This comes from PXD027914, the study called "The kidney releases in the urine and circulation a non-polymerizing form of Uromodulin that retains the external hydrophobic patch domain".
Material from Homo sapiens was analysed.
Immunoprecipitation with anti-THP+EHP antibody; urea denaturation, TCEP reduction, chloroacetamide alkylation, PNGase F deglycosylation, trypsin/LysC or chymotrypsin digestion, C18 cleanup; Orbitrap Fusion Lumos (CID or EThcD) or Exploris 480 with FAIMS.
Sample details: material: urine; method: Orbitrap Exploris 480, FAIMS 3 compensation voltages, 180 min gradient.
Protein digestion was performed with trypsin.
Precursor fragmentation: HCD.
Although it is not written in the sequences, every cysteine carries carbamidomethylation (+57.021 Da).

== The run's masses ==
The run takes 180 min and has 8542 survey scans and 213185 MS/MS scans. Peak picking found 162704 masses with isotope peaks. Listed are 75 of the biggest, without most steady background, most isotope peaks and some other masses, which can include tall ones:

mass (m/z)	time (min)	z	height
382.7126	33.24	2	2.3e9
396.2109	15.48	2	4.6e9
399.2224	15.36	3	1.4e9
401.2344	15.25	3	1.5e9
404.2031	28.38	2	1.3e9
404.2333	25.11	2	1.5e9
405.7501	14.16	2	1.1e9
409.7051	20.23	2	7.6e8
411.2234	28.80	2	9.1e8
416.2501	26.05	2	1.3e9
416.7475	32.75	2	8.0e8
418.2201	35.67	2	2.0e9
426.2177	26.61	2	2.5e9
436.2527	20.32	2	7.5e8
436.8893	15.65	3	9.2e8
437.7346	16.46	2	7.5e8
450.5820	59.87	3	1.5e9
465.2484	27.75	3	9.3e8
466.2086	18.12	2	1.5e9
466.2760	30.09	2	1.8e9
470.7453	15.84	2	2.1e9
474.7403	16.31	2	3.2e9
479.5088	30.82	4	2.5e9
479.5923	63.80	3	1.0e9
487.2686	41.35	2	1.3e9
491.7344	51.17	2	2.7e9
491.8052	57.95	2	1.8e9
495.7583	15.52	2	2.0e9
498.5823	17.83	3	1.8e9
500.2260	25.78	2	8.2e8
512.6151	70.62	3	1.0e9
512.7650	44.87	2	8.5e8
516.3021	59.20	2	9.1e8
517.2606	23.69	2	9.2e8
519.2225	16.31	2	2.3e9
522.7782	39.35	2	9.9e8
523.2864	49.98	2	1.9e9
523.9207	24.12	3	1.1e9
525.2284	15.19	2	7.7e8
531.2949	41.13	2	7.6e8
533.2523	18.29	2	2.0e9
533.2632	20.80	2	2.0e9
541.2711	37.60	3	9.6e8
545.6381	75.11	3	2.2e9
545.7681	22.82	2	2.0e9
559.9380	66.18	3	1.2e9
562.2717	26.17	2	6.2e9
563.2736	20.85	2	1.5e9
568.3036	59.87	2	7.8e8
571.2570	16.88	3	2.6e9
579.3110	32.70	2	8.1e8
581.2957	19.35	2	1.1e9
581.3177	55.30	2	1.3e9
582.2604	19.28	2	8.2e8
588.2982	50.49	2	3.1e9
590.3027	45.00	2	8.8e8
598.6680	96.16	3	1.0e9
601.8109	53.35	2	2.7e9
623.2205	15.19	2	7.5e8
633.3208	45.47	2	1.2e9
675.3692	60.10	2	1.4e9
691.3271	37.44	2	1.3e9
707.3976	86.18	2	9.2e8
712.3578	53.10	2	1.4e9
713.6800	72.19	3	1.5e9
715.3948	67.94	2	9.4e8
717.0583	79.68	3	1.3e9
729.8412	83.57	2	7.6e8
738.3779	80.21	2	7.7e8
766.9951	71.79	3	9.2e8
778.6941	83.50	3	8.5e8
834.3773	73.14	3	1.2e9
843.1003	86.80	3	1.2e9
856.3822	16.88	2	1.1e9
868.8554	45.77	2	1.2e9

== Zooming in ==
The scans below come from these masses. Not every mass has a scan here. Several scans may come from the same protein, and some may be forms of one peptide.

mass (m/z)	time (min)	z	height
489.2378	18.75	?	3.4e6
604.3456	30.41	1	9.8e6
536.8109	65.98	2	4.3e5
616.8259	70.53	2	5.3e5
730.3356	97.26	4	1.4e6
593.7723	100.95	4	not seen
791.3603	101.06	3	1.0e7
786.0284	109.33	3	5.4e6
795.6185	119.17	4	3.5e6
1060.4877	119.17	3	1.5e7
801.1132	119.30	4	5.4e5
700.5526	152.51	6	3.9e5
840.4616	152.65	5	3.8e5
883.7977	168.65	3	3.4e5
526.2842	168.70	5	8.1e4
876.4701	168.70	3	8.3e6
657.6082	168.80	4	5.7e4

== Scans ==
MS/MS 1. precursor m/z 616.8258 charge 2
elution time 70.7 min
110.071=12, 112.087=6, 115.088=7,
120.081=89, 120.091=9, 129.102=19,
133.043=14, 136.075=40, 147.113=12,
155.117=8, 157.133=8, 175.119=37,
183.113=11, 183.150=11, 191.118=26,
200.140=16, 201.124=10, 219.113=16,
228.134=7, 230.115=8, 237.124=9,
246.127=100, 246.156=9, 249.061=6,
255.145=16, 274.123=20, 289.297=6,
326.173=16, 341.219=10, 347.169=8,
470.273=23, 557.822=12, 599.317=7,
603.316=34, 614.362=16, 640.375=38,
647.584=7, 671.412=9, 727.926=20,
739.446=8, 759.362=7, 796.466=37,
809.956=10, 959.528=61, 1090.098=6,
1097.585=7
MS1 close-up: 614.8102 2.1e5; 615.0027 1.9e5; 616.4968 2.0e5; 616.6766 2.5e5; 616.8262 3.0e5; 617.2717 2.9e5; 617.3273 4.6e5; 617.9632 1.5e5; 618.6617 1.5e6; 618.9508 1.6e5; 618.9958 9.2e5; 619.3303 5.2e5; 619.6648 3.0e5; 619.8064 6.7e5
What each peak is: y1 +R 175.119 | y4 +PTP 470.273 | y6 +GL 640.375 | y7 +V 739.446 | y8 +G 796.466 | y9 +Y 959.528 | b2 +CL 274.123 | y2-NH3 255.145 | a1 133.043 | a2 246.127 | immonium R-NH3 112.087 | immonium Y 136.075
Putative IDs:
* CLYGVGLPTPR: 0.99

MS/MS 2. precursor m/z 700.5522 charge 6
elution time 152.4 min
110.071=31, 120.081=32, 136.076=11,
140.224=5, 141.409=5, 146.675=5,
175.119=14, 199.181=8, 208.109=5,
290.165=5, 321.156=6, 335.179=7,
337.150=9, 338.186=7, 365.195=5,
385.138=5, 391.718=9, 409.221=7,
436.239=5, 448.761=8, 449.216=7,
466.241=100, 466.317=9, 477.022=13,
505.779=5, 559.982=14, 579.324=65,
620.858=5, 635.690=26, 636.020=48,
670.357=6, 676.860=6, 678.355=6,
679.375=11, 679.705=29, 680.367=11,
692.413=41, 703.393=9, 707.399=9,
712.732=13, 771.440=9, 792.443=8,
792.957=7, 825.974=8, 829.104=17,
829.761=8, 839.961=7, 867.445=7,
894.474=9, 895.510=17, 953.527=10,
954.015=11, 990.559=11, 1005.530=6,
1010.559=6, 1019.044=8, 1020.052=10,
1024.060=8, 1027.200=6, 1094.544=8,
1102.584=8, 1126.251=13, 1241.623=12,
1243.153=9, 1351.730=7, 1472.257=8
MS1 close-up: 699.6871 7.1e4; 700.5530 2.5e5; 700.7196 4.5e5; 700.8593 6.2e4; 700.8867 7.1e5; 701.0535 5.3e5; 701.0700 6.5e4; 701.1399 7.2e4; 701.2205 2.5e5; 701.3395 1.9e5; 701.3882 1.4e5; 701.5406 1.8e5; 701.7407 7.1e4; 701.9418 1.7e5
What each peak is: y1 +R 175.119 | y2 +Y 338.186 | y3 +A 409.221 | y4 +G 466.241 | y5 +L 579.324 | y5 2+ 290.165 | y6 +L 692.413 | y9 +NAI 990.559 | y11 2+ +HI 620.858 | y14 2+ +TLE 792.443 | b9 1010.559 | y2-NH3 321.156 | y4-NH3 449.216 | y12-H2O 1351.730 | y12-NH3 2+ 676.860 | b2-H2O 208.109 | b3-NH3 337.150 | b6-H2O 2+ 335.179 | b7-H2O 2+ 391.718 | b8-H2O 895.510 | b8-NH3 2+ 448.761 | b13-NH3 2+ 707.399 | b14-NH3 2+ 771.440 | b15-NH3 2+ 839.961 | b17-H2O 2+ 953.527 | b17-NH3 2+ 954.015 | b18-H2O 2+ 1019.044 | b22-NH3 2+ 1243.153 | HIN internal 365.195 | immonium H 110.071 | immonium F 120.081 | immonium Y 136.076
Putative IDs:
* QPQPVHLLPLHGIQHLN[Deamidated]MVFSNLTLEHINAILLGAYR: 0.40
* QPQPVHLLPLHGIQHLNMVFSN[Deamidated]LTLEHINAILLGAYR: 0.35
* QPQPVHLLPLHGIQ[Deamidated]HLNMVFSNLTLEHINAILLGAYR: 0.10

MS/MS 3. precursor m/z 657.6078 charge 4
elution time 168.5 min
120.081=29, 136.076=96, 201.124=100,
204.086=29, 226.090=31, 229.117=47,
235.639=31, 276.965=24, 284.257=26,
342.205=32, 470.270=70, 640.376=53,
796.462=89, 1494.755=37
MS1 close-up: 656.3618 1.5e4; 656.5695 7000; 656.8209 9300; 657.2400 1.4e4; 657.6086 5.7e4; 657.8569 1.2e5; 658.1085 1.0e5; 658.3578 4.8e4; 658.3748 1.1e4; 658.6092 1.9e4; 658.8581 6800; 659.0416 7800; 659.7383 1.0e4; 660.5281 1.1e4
Compared with scan 1, the neutral mass is about 1394.77 Da heavier. Shared peaks include scan 1's y4, y6 and y8.
What each peak is: y4 470.270 | y4 2+ 235.639 | y6 +GL 640.376 | y8 +GV 796.462 | y13 1494.755 | b2 +DL 229.117 | b3 +L 342.205 | a2 201.124 | immonium Y 136.076
Putative IDs:
* DLLAGLPAPGVEVYCLYGVGLPTPR: 0.90

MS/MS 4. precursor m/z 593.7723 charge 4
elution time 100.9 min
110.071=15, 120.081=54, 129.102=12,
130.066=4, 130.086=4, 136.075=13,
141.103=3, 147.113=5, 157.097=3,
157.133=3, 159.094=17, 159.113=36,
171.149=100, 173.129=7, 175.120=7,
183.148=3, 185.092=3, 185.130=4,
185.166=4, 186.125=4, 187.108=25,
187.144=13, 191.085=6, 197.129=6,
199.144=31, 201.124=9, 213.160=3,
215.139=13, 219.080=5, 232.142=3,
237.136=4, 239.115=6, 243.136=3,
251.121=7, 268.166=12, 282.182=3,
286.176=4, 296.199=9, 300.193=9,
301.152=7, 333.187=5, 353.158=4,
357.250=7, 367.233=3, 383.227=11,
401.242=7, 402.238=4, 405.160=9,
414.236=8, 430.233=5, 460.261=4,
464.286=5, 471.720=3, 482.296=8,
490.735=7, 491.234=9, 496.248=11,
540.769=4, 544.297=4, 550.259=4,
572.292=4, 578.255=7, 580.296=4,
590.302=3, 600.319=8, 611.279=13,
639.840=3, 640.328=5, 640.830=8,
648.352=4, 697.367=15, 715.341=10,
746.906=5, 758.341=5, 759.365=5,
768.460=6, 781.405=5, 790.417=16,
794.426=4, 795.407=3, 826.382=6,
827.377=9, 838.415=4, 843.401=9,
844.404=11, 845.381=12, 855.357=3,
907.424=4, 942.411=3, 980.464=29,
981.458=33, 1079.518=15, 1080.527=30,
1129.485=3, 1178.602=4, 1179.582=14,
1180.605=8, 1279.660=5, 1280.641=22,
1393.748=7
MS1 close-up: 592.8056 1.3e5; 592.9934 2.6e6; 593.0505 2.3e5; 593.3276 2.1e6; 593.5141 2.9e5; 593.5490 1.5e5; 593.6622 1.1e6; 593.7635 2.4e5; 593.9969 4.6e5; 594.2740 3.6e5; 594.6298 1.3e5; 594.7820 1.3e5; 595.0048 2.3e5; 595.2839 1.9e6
What each peak is: y1 +R 175.120 | y2 +G 232.142 | y3 +T 333.187 | y4 +Y 496.248 | y5 +N[Deamidated] 611.279 | y6 +F 758.341 | y7 +S 845.381 | y8 2+ +P 471.720 | b2 +M[Oxidation]A 219.080 | b3 +W 405.160 | b9 1129.485 | y7-H2O 827.377 | a2 191.085 | immonium H 110.071 | immonium F 120.081 | immonium Y 136.075 | immonium W 159.094
Putative IDs:
* M[Oxidation]AWPEDHVFISTPSFN[Deamidated]YTGR: 0.95

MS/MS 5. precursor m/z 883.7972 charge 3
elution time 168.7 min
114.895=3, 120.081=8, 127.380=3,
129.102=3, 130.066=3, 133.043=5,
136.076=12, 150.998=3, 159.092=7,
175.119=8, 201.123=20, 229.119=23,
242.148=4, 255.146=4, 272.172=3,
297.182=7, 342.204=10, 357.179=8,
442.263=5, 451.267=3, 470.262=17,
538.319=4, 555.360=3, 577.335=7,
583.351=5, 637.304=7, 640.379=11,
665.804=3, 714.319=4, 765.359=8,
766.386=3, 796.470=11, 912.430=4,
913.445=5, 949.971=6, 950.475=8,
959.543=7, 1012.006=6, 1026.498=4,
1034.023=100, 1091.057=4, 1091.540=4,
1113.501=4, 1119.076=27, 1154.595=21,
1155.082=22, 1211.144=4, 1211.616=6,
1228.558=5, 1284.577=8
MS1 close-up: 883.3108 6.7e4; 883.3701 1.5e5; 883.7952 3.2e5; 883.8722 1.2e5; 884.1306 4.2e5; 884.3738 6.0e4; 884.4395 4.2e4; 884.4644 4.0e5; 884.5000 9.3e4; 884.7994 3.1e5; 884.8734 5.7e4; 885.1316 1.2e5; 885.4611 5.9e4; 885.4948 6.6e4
What each peak is: y1 +R 175.119 | y2 +P 272.172 | y6 640.379 | y8 +GV 796.470 | y17 2+ 949.971 | y19 2+ +PA 1034.023 | y21 2+ +GL 1119.076 | y22 2+ +A 1154.595 | y23 2+ +L 1211.144 | b2 +DL 229.119 | b3 +L 342.204 | b5 +AG 470.262 | b6 +L 583.351 | y2-NH3 255.146 | a2 201.123 | immonium C(cam) 133.043 | immonium Y 136.076 | y17 2+ 13C 950.475
Putative IDs:
* DLLAGLPAPGVEVYCLYGVGLPTPR with a sodium ion in place of a proton (+21.982 Da); the site is not settled: 0.40

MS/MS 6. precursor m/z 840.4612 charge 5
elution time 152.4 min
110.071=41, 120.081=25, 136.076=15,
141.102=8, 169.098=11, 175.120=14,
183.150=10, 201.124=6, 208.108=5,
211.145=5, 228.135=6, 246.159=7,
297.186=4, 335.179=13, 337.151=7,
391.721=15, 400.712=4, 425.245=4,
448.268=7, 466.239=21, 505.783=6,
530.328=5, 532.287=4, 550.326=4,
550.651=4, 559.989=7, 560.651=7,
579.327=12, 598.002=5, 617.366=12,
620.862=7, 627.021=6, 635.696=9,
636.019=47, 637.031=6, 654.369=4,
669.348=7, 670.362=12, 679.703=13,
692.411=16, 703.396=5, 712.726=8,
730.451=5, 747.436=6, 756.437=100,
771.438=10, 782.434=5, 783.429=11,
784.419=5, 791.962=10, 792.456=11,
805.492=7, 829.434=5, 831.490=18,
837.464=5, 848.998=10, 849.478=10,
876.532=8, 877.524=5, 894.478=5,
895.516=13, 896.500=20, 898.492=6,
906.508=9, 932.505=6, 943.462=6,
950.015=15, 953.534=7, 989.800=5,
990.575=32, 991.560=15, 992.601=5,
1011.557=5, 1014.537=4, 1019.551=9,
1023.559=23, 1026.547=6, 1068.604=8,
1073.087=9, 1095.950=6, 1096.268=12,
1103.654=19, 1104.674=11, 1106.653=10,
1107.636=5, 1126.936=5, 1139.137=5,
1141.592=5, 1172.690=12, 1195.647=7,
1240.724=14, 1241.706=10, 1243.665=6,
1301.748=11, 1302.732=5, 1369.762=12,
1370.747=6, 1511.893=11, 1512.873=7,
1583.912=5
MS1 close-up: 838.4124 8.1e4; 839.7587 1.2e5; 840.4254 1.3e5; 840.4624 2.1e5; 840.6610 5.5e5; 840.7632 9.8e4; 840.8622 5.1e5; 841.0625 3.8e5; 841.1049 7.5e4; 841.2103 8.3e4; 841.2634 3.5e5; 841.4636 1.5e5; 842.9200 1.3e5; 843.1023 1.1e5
What each peak is: y1 +R 175.120 | y4 +GAY 466.239 | y5 +L 579.327 | y6 +L 692.411 | y7 +I 805.492 | y8 +A 876.532 | y9 +N 990.575 | y10 +I 1103.654 | y11 +H 1240.724 | y11 2+ 620.862 | y12 +E 1369.762 | y14 +TL 1583.912 | y14 2+ 792.456 | y15 2+ +L 848.998 | y16 2+ +N[Deamidated] 906.508 | y17 2+ +S 950.015 | y18 2+ +F 1023.559 | y19 2+ +V 1073.087 | y21 2+ +NM 1195.647 | b9 2+ 505.783 | y18-H2O 2+ 1014.537 | y22-NH3 2+ 1243.665 | b2-H2O 208.108 | b3-NH3 337.151 | b5-H2O 532.287 | b6-H2O 669.348 | b6-H2O 2+ 335.179 | b7-H2O 782.434 | b7-NH3 783.429 | b7-H2O 2+ 391.721 | b8-H2O 895.516 | b8-NH3 896.500 | b8-H2O 2+ 448.268 | b10-NH3 1106.653 | b14-NH3 2+ 771.438 | b17-NH3 2+ 953.534 | LP-CO internal 183.150 | LP internal 211.145 | LN internal 228.135 | immonium H 110.071 | immonium F 120.081 | immonium Y 136.076
Putative IDs:
* QPQPVHLLPLHGIQHLNMVFSN[Deamidated]LTLEHINAILLGAYR: 0.95

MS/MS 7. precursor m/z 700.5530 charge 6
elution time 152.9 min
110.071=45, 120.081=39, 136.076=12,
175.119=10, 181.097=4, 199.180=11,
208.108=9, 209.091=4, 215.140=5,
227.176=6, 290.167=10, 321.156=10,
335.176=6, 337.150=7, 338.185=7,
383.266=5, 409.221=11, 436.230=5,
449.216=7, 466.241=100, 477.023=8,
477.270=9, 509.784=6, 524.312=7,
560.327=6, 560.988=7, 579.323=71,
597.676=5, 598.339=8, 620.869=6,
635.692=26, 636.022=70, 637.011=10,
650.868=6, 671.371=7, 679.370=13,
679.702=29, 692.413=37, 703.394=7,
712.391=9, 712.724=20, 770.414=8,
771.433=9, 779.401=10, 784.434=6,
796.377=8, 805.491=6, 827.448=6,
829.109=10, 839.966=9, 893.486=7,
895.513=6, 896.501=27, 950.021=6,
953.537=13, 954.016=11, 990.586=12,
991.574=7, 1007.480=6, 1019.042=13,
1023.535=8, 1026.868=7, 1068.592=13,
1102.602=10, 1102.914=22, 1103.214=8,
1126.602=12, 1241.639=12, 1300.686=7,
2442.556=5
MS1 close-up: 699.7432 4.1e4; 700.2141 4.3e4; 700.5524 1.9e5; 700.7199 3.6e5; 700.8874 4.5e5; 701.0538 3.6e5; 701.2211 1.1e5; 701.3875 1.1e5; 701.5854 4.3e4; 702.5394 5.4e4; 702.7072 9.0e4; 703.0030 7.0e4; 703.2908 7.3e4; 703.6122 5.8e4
The same neutral mass as scan 6, in a different charge state. The peaks in common include scan 6's y1, y4, y5, y6, y7, y9, y11 2+ and y17 2+.
What each peak is: y1 +R 175.119 | y2 +Y 338.185 | y3 +A 409.221 | y4 +G 466.241 | y5 +L 579.323 | y5 2+ 290.167 | y6 +L 692.413 | y7 +I 805.491 | y9 +NA 990.586 | y11 2+ +HI 620.869 | y17 2+ 950.021 | y18 2+ +F 1023.535 | y2-NH3 321.156 | y4-NH3 449.216 | b2-H2O 208.108 | b2-NH3 209.091 | b3-NH3 337.150 | b6-H2O 2+ 335.176 | b8-H2O 895.513 | b8-NH3 896.501 | b12-NH3 2+ 650.868 | b14-NH3 2+ 771.433 | b15-NH3 2+ 839.966 | b17-NH3 2+ 953.537 | b18-NH3 2+ 1019.042 | b19-NH3 2+ 1068.592 | LL-CO internal 199.180 | LT internal 215.140 | LL internal 227.176 | HGIQ internal 436.230 | immonium H 110.071 | immonium F 120.081 | immonium Y 136.076
Putative IDs:
* QPQPVHLLPLHGIQHLNMVFSN[Deamidated]LTLEHINAILLGAYR: 0.60
* QPQPVHLLPLHGIQHLN[Deamidated]MVFSNLTLEHINAILLGAYR: 0.10
* QPQPVHLLPLHGIQHLNMVFSNLTLEHINAILLGAYR via the M+1 peak: 0.10
* QPQPVHLLPLHGIQHLNMVFSNLTLEHIN[Deamidated]AILLGAYR: 0.05

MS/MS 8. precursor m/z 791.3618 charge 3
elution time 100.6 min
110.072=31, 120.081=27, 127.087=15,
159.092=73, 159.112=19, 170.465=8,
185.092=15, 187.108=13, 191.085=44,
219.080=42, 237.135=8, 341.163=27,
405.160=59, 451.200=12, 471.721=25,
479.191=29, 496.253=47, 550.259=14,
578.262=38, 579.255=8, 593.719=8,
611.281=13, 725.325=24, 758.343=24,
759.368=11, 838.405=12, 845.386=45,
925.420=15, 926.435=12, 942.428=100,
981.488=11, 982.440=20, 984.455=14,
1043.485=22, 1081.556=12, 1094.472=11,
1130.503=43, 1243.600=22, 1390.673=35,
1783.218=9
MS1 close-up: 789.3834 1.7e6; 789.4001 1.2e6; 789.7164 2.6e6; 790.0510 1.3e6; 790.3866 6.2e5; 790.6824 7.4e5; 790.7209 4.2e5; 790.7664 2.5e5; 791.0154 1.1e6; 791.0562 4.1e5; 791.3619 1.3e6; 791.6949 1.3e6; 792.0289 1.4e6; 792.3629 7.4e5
Same neutral mass as scan 4, in a different charge state and at about the same time. Shared peaks include that scan's b2, b3, y4, y5, y6, y7 and y8 2+.
What each peak is: y4 496.253 | y5 +N[Deamidated] 611.281 | y6 +F 758.343 | y7 +S 845.386 | y8 +P 942.428 | y8 2+ 471.721 | y9 +T 1043.485 | y10 +S 1130.503 | y11 +I 1243.600 | y12 +F 1390.673 | y17 2+ 984.455 | b2 +M[Oxidation]A 219.080 | b3 +W 405.160 | y8-NH3 925.420 | b3-CH4SO 341.163 | a2 191.085 | PS internal 185.092 | HV internal 237.135 | PEDH internal 479.191 | PEDHV internal 578.262 | PEDHVF internal 725.325 | immonium H 110.072 | immonium F 120.081 | immonium W 159.092
Putative IDs:
* M[Oxidation]AWPEDHVFISTPSFN[Deamidated]YTGR: 0.99

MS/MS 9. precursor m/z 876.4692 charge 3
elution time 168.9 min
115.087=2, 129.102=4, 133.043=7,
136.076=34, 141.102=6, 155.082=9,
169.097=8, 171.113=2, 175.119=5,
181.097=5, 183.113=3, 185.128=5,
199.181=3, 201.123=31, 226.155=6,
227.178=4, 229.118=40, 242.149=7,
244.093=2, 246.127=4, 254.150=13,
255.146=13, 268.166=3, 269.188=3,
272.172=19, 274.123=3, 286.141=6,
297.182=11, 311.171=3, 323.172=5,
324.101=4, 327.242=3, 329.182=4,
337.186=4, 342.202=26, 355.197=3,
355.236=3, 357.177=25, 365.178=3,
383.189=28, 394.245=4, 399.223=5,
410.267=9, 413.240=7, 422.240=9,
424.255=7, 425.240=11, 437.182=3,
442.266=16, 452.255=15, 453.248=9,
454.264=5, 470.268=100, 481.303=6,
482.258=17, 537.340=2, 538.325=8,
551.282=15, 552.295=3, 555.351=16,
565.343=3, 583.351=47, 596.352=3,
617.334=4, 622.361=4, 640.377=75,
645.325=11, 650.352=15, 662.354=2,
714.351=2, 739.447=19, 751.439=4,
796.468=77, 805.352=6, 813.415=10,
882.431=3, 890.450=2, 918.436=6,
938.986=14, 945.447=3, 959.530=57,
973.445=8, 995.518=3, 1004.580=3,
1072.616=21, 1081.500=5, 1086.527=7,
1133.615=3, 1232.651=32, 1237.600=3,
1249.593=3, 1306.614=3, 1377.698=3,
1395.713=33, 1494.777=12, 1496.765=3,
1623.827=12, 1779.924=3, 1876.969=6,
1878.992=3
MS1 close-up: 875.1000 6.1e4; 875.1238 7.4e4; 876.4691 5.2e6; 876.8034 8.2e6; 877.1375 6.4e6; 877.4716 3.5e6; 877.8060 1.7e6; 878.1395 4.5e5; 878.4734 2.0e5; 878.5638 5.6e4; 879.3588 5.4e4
Same neutral mass as scan 3, in a different charge state and at about the same time. Shared peaks include scan 3's b2, b3, y6, y8 and y13.
What each peak is: y1 +R 175.119 | y2 +P 272.172 | y6 640.377 | y7 +V 739.447 | y8 +G 796.468 | y9 +Y 959.530 | y10 +L 1072.616 | y11 +C 1232.651 | y12 +Y 1395.713 | y13 +V 1494.777 | y14 +E 1623.827 | y16 +GV 1779.924 | y17 +P 1876.969 | y17 2+ 938.986 | b2 +DL 229.118 | b3 +L 342.202 | b4 +A 413.240 | b6 +GL 583.351 | b8 +PA 751.439 | b11 +PGV 1004.580 | b12 +E 1133.615 | y2-NH3 255.146 | y4-NH3 453.248 | y12-H2O 1377.698 | b5-H2O 452.255 | a2 201.123 | a6 555.351 | PA-CO internal 141.102 | PG internal 155.082 | PA internal 169.097 | GL internal 171.113 | LA internal 185.128 | LL-CO internal 199.181 | LL internal 227.178 | LAG internal 242.149 | CL-CO internal 246.127 | PGV internal 254.150 | GLP internal 268.166 | CL internal 274.123 | GVE internal 286.141 | PAPG internal 323.172 | YC internal 324.101 | LLAG internal 355.236 | PAPGV internal 422.240 | PGVEV internal 482.258 | PAPGVE internal 551.282 | PGVEVY internal 645.325 | immonium C(cam) 133.043 | immonium Y 136.076
Putative IDs:
* DLLAGLPAPGVEVYCLYGVGLPTPR: 0.99

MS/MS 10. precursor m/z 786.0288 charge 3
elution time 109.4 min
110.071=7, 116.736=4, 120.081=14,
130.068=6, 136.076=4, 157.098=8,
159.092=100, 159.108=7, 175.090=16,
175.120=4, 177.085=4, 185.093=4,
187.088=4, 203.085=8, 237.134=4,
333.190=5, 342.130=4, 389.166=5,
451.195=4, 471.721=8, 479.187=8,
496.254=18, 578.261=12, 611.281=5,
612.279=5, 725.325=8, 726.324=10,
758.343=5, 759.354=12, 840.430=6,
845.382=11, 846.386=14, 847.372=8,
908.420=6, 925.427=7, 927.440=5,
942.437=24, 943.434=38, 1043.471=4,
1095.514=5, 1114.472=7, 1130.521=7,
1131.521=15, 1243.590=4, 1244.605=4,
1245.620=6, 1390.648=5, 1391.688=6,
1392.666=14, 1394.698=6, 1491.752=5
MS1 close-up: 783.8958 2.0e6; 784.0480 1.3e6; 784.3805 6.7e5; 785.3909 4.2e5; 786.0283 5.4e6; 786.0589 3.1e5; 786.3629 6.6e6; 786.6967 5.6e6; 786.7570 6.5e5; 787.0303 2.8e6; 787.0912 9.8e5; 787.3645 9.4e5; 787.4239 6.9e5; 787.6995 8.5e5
Compared with scan 4, the neutral mass is about 16.00 Da lighter. The peaks in common include that scan's y1, y3, y4, y5, y6, y7 and y8 2+. Moved by the same mass: scan 4's b2 to 203.085, b3 to 389.166.
What each peak is: y1 +R 175.120 | y3 +TG 333.190 | y4 +Y 496.254 | y5 +N[Deamidated] 611.281 | y6 +F 758.343 | y7 +S 845.382 | y8 +P 942.437 | y8 2+ 471.721 | y9 +T 1043.471 | y10 +S 1130.521 | y11 +I 1243.590 | y12 +F 1390.648 | b2 +MA 203.085 | b3 +W 389.166 | a2 175.090 | PS-CO internal 157.098 | PS internal 185.093 | HV internal 237.134 | PED internal 342.130 | PEDH internal 479.187 | PEDHV internal 578.261 | PEDHVF internal 725.325 | immonium H 110.071 | immonium F 120.081 | immonium Y 136.076 | immonium W 159.092
Putative IDs:
* MAWPEDHVFISTPSFN[Deamidated]YTGR: 0.99

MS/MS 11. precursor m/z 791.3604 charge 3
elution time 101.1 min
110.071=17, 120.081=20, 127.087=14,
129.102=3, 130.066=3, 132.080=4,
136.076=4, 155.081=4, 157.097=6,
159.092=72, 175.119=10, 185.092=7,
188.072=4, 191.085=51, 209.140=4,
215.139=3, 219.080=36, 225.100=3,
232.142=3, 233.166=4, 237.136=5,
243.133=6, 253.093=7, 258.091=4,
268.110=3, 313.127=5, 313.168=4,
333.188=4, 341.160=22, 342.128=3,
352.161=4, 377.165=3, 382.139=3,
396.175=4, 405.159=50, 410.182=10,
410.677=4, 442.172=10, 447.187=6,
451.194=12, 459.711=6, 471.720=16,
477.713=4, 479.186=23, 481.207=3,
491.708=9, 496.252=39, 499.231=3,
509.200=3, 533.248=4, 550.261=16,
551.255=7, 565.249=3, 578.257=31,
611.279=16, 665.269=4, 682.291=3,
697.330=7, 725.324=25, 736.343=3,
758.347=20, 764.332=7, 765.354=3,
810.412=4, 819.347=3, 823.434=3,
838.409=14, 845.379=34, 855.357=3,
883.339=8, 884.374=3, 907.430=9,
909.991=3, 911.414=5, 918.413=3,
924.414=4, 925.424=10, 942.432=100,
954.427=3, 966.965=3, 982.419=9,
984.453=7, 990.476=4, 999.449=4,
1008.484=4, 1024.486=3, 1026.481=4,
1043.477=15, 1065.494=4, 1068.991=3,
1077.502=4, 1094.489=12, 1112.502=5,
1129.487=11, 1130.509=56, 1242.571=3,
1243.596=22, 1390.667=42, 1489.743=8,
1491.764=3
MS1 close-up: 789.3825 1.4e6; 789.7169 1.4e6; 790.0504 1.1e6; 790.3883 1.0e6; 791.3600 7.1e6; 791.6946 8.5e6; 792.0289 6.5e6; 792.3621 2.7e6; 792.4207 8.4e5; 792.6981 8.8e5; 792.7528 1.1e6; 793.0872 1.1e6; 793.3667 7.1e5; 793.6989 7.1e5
The same neutral mass as scan 4, in a different charge state and at about the same time. Recurring here: that scan's y1, y2, y3, y4, y5, y6, y7 and y8 2+.
What each peak is: y1 +R 175.119 | y2 +G 232.142 | y3 +T 333.188 | y4 +Y 496.252 | y5 +N[Deamidated] 611.279 | y6 +F 758.347 | y7 +S 845.379 | y8 +P 942.432 | y8 2+ 471.720 | y9 +T 1043.477 | y10 +S 1130.509 | y11 +I 1243.596 | y12 +F 1390.667 | y13 +V 1489.743 | y17 2+ 984.453 | y18 2+ +W 1077.502 | b2 +M[Oxidation]A 219.080 | b3 +W 405.159 | b7 883.339 | b7 2+ 442.172 | b8 +V 982.419 | b8 2+ 491.708 | b9 +F 1129.487 | b9 2+ 565.249 | b10 +I 1242.571 | y8-H2O 924.414 | y10-H2O 1112.502 | y18-NH3 2+ 1068.991 | b2-CH4SO 155.081 | b3-CH4SO 341.160 | b7-CH4SO 819.347 | b8-CH4SO 918.413 | a2 191.085 | a3 377.165 | PS-CO internal 157.097 | PS internal 185.092 | HV-CO internal 209.140 | DH-CO internal 225.100 | HV internal 237.136 | DH internal 253.093 | PED internal 342.128 | DHV internal 352.161 | EDH internal 382.139 | PSFN[Deamidated] internal 447.187 | PEDH internal 479.186 | EDHV internal 481.207 | DHVF internal 499.231 | PEDHV internal 578.257 | PEDHVF internal 725.324 | immonium H 110.071 | immonium F 120.081 | immonium Y 136.076 | immonium W 159.092
Putative IDs:
* M[Oxidation]AWPEDHVFISTPSFN[Deamidated]YTGR: 0.99

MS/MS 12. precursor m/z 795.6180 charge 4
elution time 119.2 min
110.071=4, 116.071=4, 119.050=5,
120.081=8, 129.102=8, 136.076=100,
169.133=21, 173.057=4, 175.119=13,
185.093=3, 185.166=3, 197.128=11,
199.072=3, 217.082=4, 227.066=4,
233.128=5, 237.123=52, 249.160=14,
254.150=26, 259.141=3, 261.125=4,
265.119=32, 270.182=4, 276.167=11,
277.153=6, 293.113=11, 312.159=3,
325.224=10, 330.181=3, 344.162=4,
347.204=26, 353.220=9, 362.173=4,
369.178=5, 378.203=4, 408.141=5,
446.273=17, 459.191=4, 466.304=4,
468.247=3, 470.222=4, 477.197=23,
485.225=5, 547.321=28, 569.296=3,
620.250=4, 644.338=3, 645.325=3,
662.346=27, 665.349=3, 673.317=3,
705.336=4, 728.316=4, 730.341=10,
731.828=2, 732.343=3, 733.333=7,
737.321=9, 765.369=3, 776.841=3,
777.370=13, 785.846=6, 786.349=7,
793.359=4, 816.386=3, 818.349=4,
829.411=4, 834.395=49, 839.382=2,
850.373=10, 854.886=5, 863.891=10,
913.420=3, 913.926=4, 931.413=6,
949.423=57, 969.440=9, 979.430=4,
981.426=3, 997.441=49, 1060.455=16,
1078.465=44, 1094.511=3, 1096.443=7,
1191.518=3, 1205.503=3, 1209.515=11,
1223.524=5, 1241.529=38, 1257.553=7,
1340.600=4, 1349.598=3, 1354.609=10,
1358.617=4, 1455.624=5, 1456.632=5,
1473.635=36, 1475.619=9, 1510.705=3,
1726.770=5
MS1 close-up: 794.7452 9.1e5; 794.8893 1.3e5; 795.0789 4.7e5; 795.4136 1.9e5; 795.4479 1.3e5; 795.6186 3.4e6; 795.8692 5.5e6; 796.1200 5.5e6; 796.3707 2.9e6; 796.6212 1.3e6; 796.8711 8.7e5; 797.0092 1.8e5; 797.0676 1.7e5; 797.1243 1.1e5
What each peak is: y1 +R 175.119 | y2 +T 276.167 | y3 +A 347.204 | y4 +V 446.273 | y5 +T 547.321 | y6 +D 662.346 | y7 +D 777.370 | y8 +G 834.395 | y9 +D 949.423 | y10 +E 1078.465 | y11 +Y 1241.529 | y12 +L 1354.609 | y14 +GV 1510.705 | b2 +TY 265.119 | b3 +I 378.203 | b6 +YDH 793.359 | b7 +G 850.373 | b8 +F 997.441 | b10 +PY 1257.553 | b11 +T 1358.617 | b12 +D 1473.635 | b12 2+ 737.321 | b13 2+ +P 785.846 | b15 +VG 1726.770 | b15 2+ 863.891 | b16 2+ +V 913.420 | y2-NH3 259.141 | y3-NH3 330.181 | y6-H2O 644.338 | y6-NH3 645.325 | y8-H2O 816.386 | y9-H2O 931.413 | y10-H2O 1060.455 | y11-H2O 1223.524 | b8-H2O 979.430 | b11-H2O 1340.600 | b12-H2O 1455.624 | b12-H2O 2+ 728.316 | b13-H2O 2+ 776.841 | b15-H2O 2+ 854.886 | a2 237.123 | a8 969.440 | PV-CO internal 169.133 | DG internal 173.057 | PV internal 197.128 | TD-H2O internal 199.072 | TD internal 217.082 | PY-CO internal 233.128 | YI-CO internal 249.160 | PVG internal 254.150 | PY internal 261.125 | GVL internal 270.182 | YI internal 277.153 | YE internal 293.113 | PYT-H2O internal 344.162 | PVGV internal 353.220 | PYT internal 362.173 | DPVG internal 369.178 | YED internal 408.141 | PVGVL internal 466.304 | PYTD internal 477.197 | PYTDPV internal 673.317 | immonium H 110.071 | immonium F 120.081 | immonium Y 136.076 | b13 2+ 13C 786.349 | b16 2+ 13C 913.926 | b12-H2O 13C 1456.632
Putative IDs:
* TYIYDHGFPYTDPVGVLYEDGDDTVATR: 0.99

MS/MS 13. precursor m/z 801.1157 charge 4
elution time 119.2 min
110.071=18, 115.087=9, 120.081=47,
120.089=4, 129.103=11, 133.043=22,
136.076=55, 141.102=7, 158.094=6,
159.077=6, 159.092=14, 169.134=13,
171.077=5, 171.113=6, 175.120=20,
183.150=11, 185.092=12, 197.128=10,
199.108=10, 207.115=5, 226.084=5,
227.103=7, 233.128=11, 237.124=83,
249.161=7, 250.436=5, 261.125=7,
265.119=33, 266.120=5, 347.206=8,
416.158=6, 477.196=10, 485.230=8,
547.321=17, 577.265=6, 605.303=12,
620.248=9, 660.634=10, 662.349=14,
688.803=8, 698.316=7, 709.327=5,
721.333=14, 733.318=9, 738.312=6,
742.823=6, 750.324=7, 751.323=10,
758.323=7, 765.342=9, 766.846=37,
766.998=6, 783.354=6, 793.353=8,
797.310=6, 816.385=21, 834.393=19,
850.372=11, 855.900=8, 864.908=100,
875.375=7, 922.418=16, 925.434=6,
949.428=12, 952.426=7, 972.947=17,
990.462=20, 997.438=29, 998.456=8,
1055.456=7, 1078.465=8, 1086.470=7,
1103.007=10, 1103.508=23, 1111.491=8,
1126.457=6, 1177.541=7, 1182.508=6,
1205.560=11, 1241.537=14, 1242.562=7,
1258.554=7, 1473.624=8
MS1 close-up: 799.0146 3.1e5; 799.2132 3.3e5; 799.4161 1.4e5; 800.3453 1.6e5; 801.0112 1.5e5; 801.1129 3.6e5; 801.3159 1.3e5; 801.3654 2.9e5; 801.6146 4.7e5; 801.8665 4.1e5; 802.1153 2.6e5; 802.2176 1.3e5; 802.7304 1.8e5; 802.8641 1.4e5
What each peak is: no assignments
Putative IDs: unassigned

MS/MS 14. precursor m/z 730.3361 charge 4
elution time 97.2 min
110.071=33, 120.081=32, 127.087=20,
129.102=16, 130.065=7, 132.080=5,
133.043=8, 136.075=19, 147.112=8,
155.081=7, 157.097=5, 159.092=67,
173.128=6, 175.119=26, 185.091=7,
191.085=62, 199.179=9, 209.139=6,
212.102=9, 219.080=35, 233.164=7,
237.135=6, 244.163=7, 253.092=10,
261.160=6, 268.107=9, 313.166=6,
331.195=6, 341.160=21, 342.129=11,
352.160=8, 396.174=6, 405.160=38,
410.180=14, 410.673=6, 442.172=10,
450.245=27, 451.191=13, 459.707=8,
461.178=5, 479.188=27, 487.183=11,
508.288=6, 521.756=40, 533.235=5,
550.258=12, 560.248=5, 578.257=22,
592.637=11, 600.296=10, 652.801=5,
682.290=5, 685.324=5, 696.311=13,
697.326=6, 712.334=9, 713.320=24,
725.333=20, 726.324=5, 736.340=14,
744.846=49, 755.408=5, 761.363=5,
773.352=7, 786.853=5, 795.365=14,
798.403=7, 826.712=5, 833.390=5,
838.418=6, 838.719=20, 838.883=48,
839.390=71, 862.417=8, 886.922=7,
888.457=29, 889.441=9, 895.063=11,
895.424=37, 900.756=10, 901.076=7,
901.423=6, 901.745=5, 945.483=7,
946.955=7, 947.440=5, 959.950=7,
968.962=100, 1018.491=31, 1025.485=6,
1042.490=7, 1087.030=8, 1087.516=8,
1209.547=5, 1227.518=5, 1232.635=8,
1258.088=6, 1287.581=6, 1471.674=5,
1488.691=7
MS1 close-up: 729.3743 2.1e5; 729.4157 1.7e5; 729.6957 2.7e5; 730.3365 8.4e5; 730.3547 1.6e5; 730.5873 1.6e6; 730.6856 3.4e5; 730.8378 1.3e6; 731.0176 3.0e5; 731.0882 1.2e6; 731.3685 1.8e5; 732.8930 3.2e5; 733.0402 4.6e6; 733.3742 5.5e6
Against scan 8, the neutral mass is about 546.25 Da heavier. The peaks in common include scan 8's b2 and b3. Moved by the same mass, divided by the ion's charge: that scan's y4 to 1042.490 (y8 here), y8 to 1488.691 (y12 here), y8 2+ to 744.846 (y12 2+ here).
What each peak is: y1 +R 175.119 | y3 +FQ 450.245 | y8 1042.490 | y8 2+ 521.756 | y10 2+ +FN[Deamidated] 652.801 | y11 2+ +S 696.311 | y12 +P 1488.691 | y12 2+ 744.846 | y13 2+ +T 795.365 | y14 2+ +S 838.883 | y15 2+ +I 895.424 | y16 2+ +F 968.962 | y17 2+ +V 1018.491 | y18 2+ +H 1087.030 | y21 3+ +PED 838.719 | y22 3+ +W 900.756 | b2 +M[Oxidation]A 219.080 | b3 +W 405.160 | b7 2+ 442.172 | y6-NH3 761.363 | y7-NH3 862.417 | y8-NH3 1025.485 | y10-NH3 1287.581 | y12-NH3 1471.674 | y12-NH3 2+ 736.340 | y13-NH3 2+ 786.853 | y15-NH3 2+ 886.922 | y16-H2O 2+ 959.950 | b2-CH4SO 155.081 | b3-CH4SO 341.160 | a2 191.085 | PS-CO internal 157.097 | PS internal 185.091 | HV-CO internal 209.139 | FI-CO internal 233.164 | HV internal 237.135 | DH internal 253.092 | FI internal 261.160 | PED internal 342.129 | DHV internal 352.160 | PEDH internal 479.188 | PEDHV internal 578.257 | immonium H 110.071 | immonium F 120.081 | immonium Y 136.075 | immonium W 159.092 | y14 2+ 13C 839.390
Putative IDs:
* M[Oxidation]AWPEDHVFISTPSFN[Deamidated]YTGRDFQR: 0.98

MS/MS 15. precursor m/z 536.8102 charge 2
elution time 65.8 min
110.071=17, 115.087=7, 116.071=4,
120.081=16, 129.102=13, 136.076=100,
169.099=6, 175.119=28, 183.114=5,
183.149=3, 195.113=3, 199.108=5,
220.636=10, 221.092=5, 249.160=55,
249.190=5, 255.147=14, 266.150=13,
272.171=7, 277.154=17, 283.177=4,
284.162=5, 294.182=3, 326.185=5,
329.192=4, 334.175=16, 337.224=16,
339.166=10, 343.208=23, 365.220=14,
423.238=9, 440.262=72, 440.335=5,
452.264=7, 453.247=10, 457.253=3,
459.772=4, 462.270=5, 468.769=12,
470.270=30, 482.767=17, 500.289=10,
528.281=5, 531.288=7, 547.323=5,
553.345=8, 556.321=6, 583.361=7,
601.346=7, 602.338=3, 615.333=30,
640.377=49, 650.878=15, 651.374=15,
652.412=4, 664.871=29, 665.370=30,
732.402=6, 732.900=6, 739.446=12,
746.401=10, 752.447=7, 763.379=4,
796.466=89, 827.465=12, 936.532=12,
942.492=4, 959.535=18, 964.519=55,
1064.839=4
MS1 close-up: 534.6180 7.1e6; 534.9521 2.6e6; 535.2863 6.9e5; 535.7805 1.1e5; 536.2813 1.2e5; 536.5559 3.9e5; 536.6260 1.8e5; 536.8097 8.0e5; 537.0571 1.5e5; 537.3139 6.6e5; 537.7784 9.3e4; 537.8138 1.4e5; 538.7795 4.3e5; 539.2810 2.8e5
Against scan 1, this peptide measures about 160.03 Da lighter. Recurring here: scan 1's y1, y4, y6, y7, y8 and y9.
What each peak is: y1 +R 175.119 | y2 +P 272.171 | y4 +PT 470.270 | y5 +L 583.361 | y6 +G 640.377 | y7 +V 739.446 | y8 +G 796.466 | y9 +Y 959.535 | b2 +LY 277.154 | b3 +G 334.175 | y2-NH3 255.147 | y4-H2O 452.264 | y4-NH3 453.247 | y5-H2O 2+ 283.177 | a2 249.160 | PT internal 199.108 | YG internal 221.092 | immonium Y 136.076
Putative IDs:
* LYGVGLPTPR: 0.99

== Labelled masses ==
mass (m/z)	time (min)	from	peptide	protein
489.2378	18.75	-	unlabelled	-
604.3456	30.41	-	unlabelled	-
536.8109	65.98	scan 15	LYGVGLPTPR	LCAT
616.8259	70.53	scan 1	CLYGVGLPTPR	LCAT
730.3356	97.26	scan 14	M[Oxidation]AWPEDHVFISTPSFN[Deamidated]YTGRDFQR	LCAT
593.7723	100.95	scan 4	M[Oxidation]AWPEDHVFISTPSFN[Deamidated]YTGR	LCAT
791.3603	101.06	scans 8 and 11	M[Oxidation]AWPEDHVFISTPSFN[Deamidated]YTGR	LCAT
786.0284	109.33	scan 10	MAWPEDHVFISTPSFN[Deamidated]YTGR	LCAT
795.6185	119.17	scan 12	TYIYDHGFPYTDPVGVLYEDGDDTVATR	LCAT
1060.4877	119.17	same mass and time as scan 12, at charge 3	TYIYDHGFPYTDPVGVLYEDGDDTVATR	LCAT
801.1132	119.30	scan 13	unlabelled	-
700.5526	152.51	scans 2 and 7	QPQPVHLLPLHGIQHLNMVFSN[Deamidated]LTLEHINAILLGAYR (uncertain)	LCAT
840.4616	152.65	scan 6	QPQPVHLLPLHGIQHLNMVFSN[Deamidated]LTLEHINAILLGAYR	LCAT
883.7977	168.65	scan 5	DLLAGLPAPGVEVYCLYGVGLPTPR, carrying a sodium ion in place of a proton (+21.982 Da) at an undetermined site (only a guess)	LCAT, if the peptide is right
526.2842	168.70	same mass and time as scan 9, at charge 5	DLLAGLPAPGVEVYCLYGVGLPTPR	LCAT
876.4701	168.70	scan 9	DLLAGLPAPGVEVYCLYGVGLPTPR	LCAT
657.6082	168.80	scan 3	DLLAGLPAPGVEVYCLYGVGLPTPR	LCAT

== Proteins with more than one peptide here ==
- Scans 1, 2, 3, 4, 6, 7, 8, 9, 10, 11, 12, 14 and 15: 7 peptides of Phosphatidylcholine-sterol acyltransferase (LCAT, P04180). These scans cover residues 281-304, 323-375 and 387-423 of its 440 residues. Scan 5 may belong here too.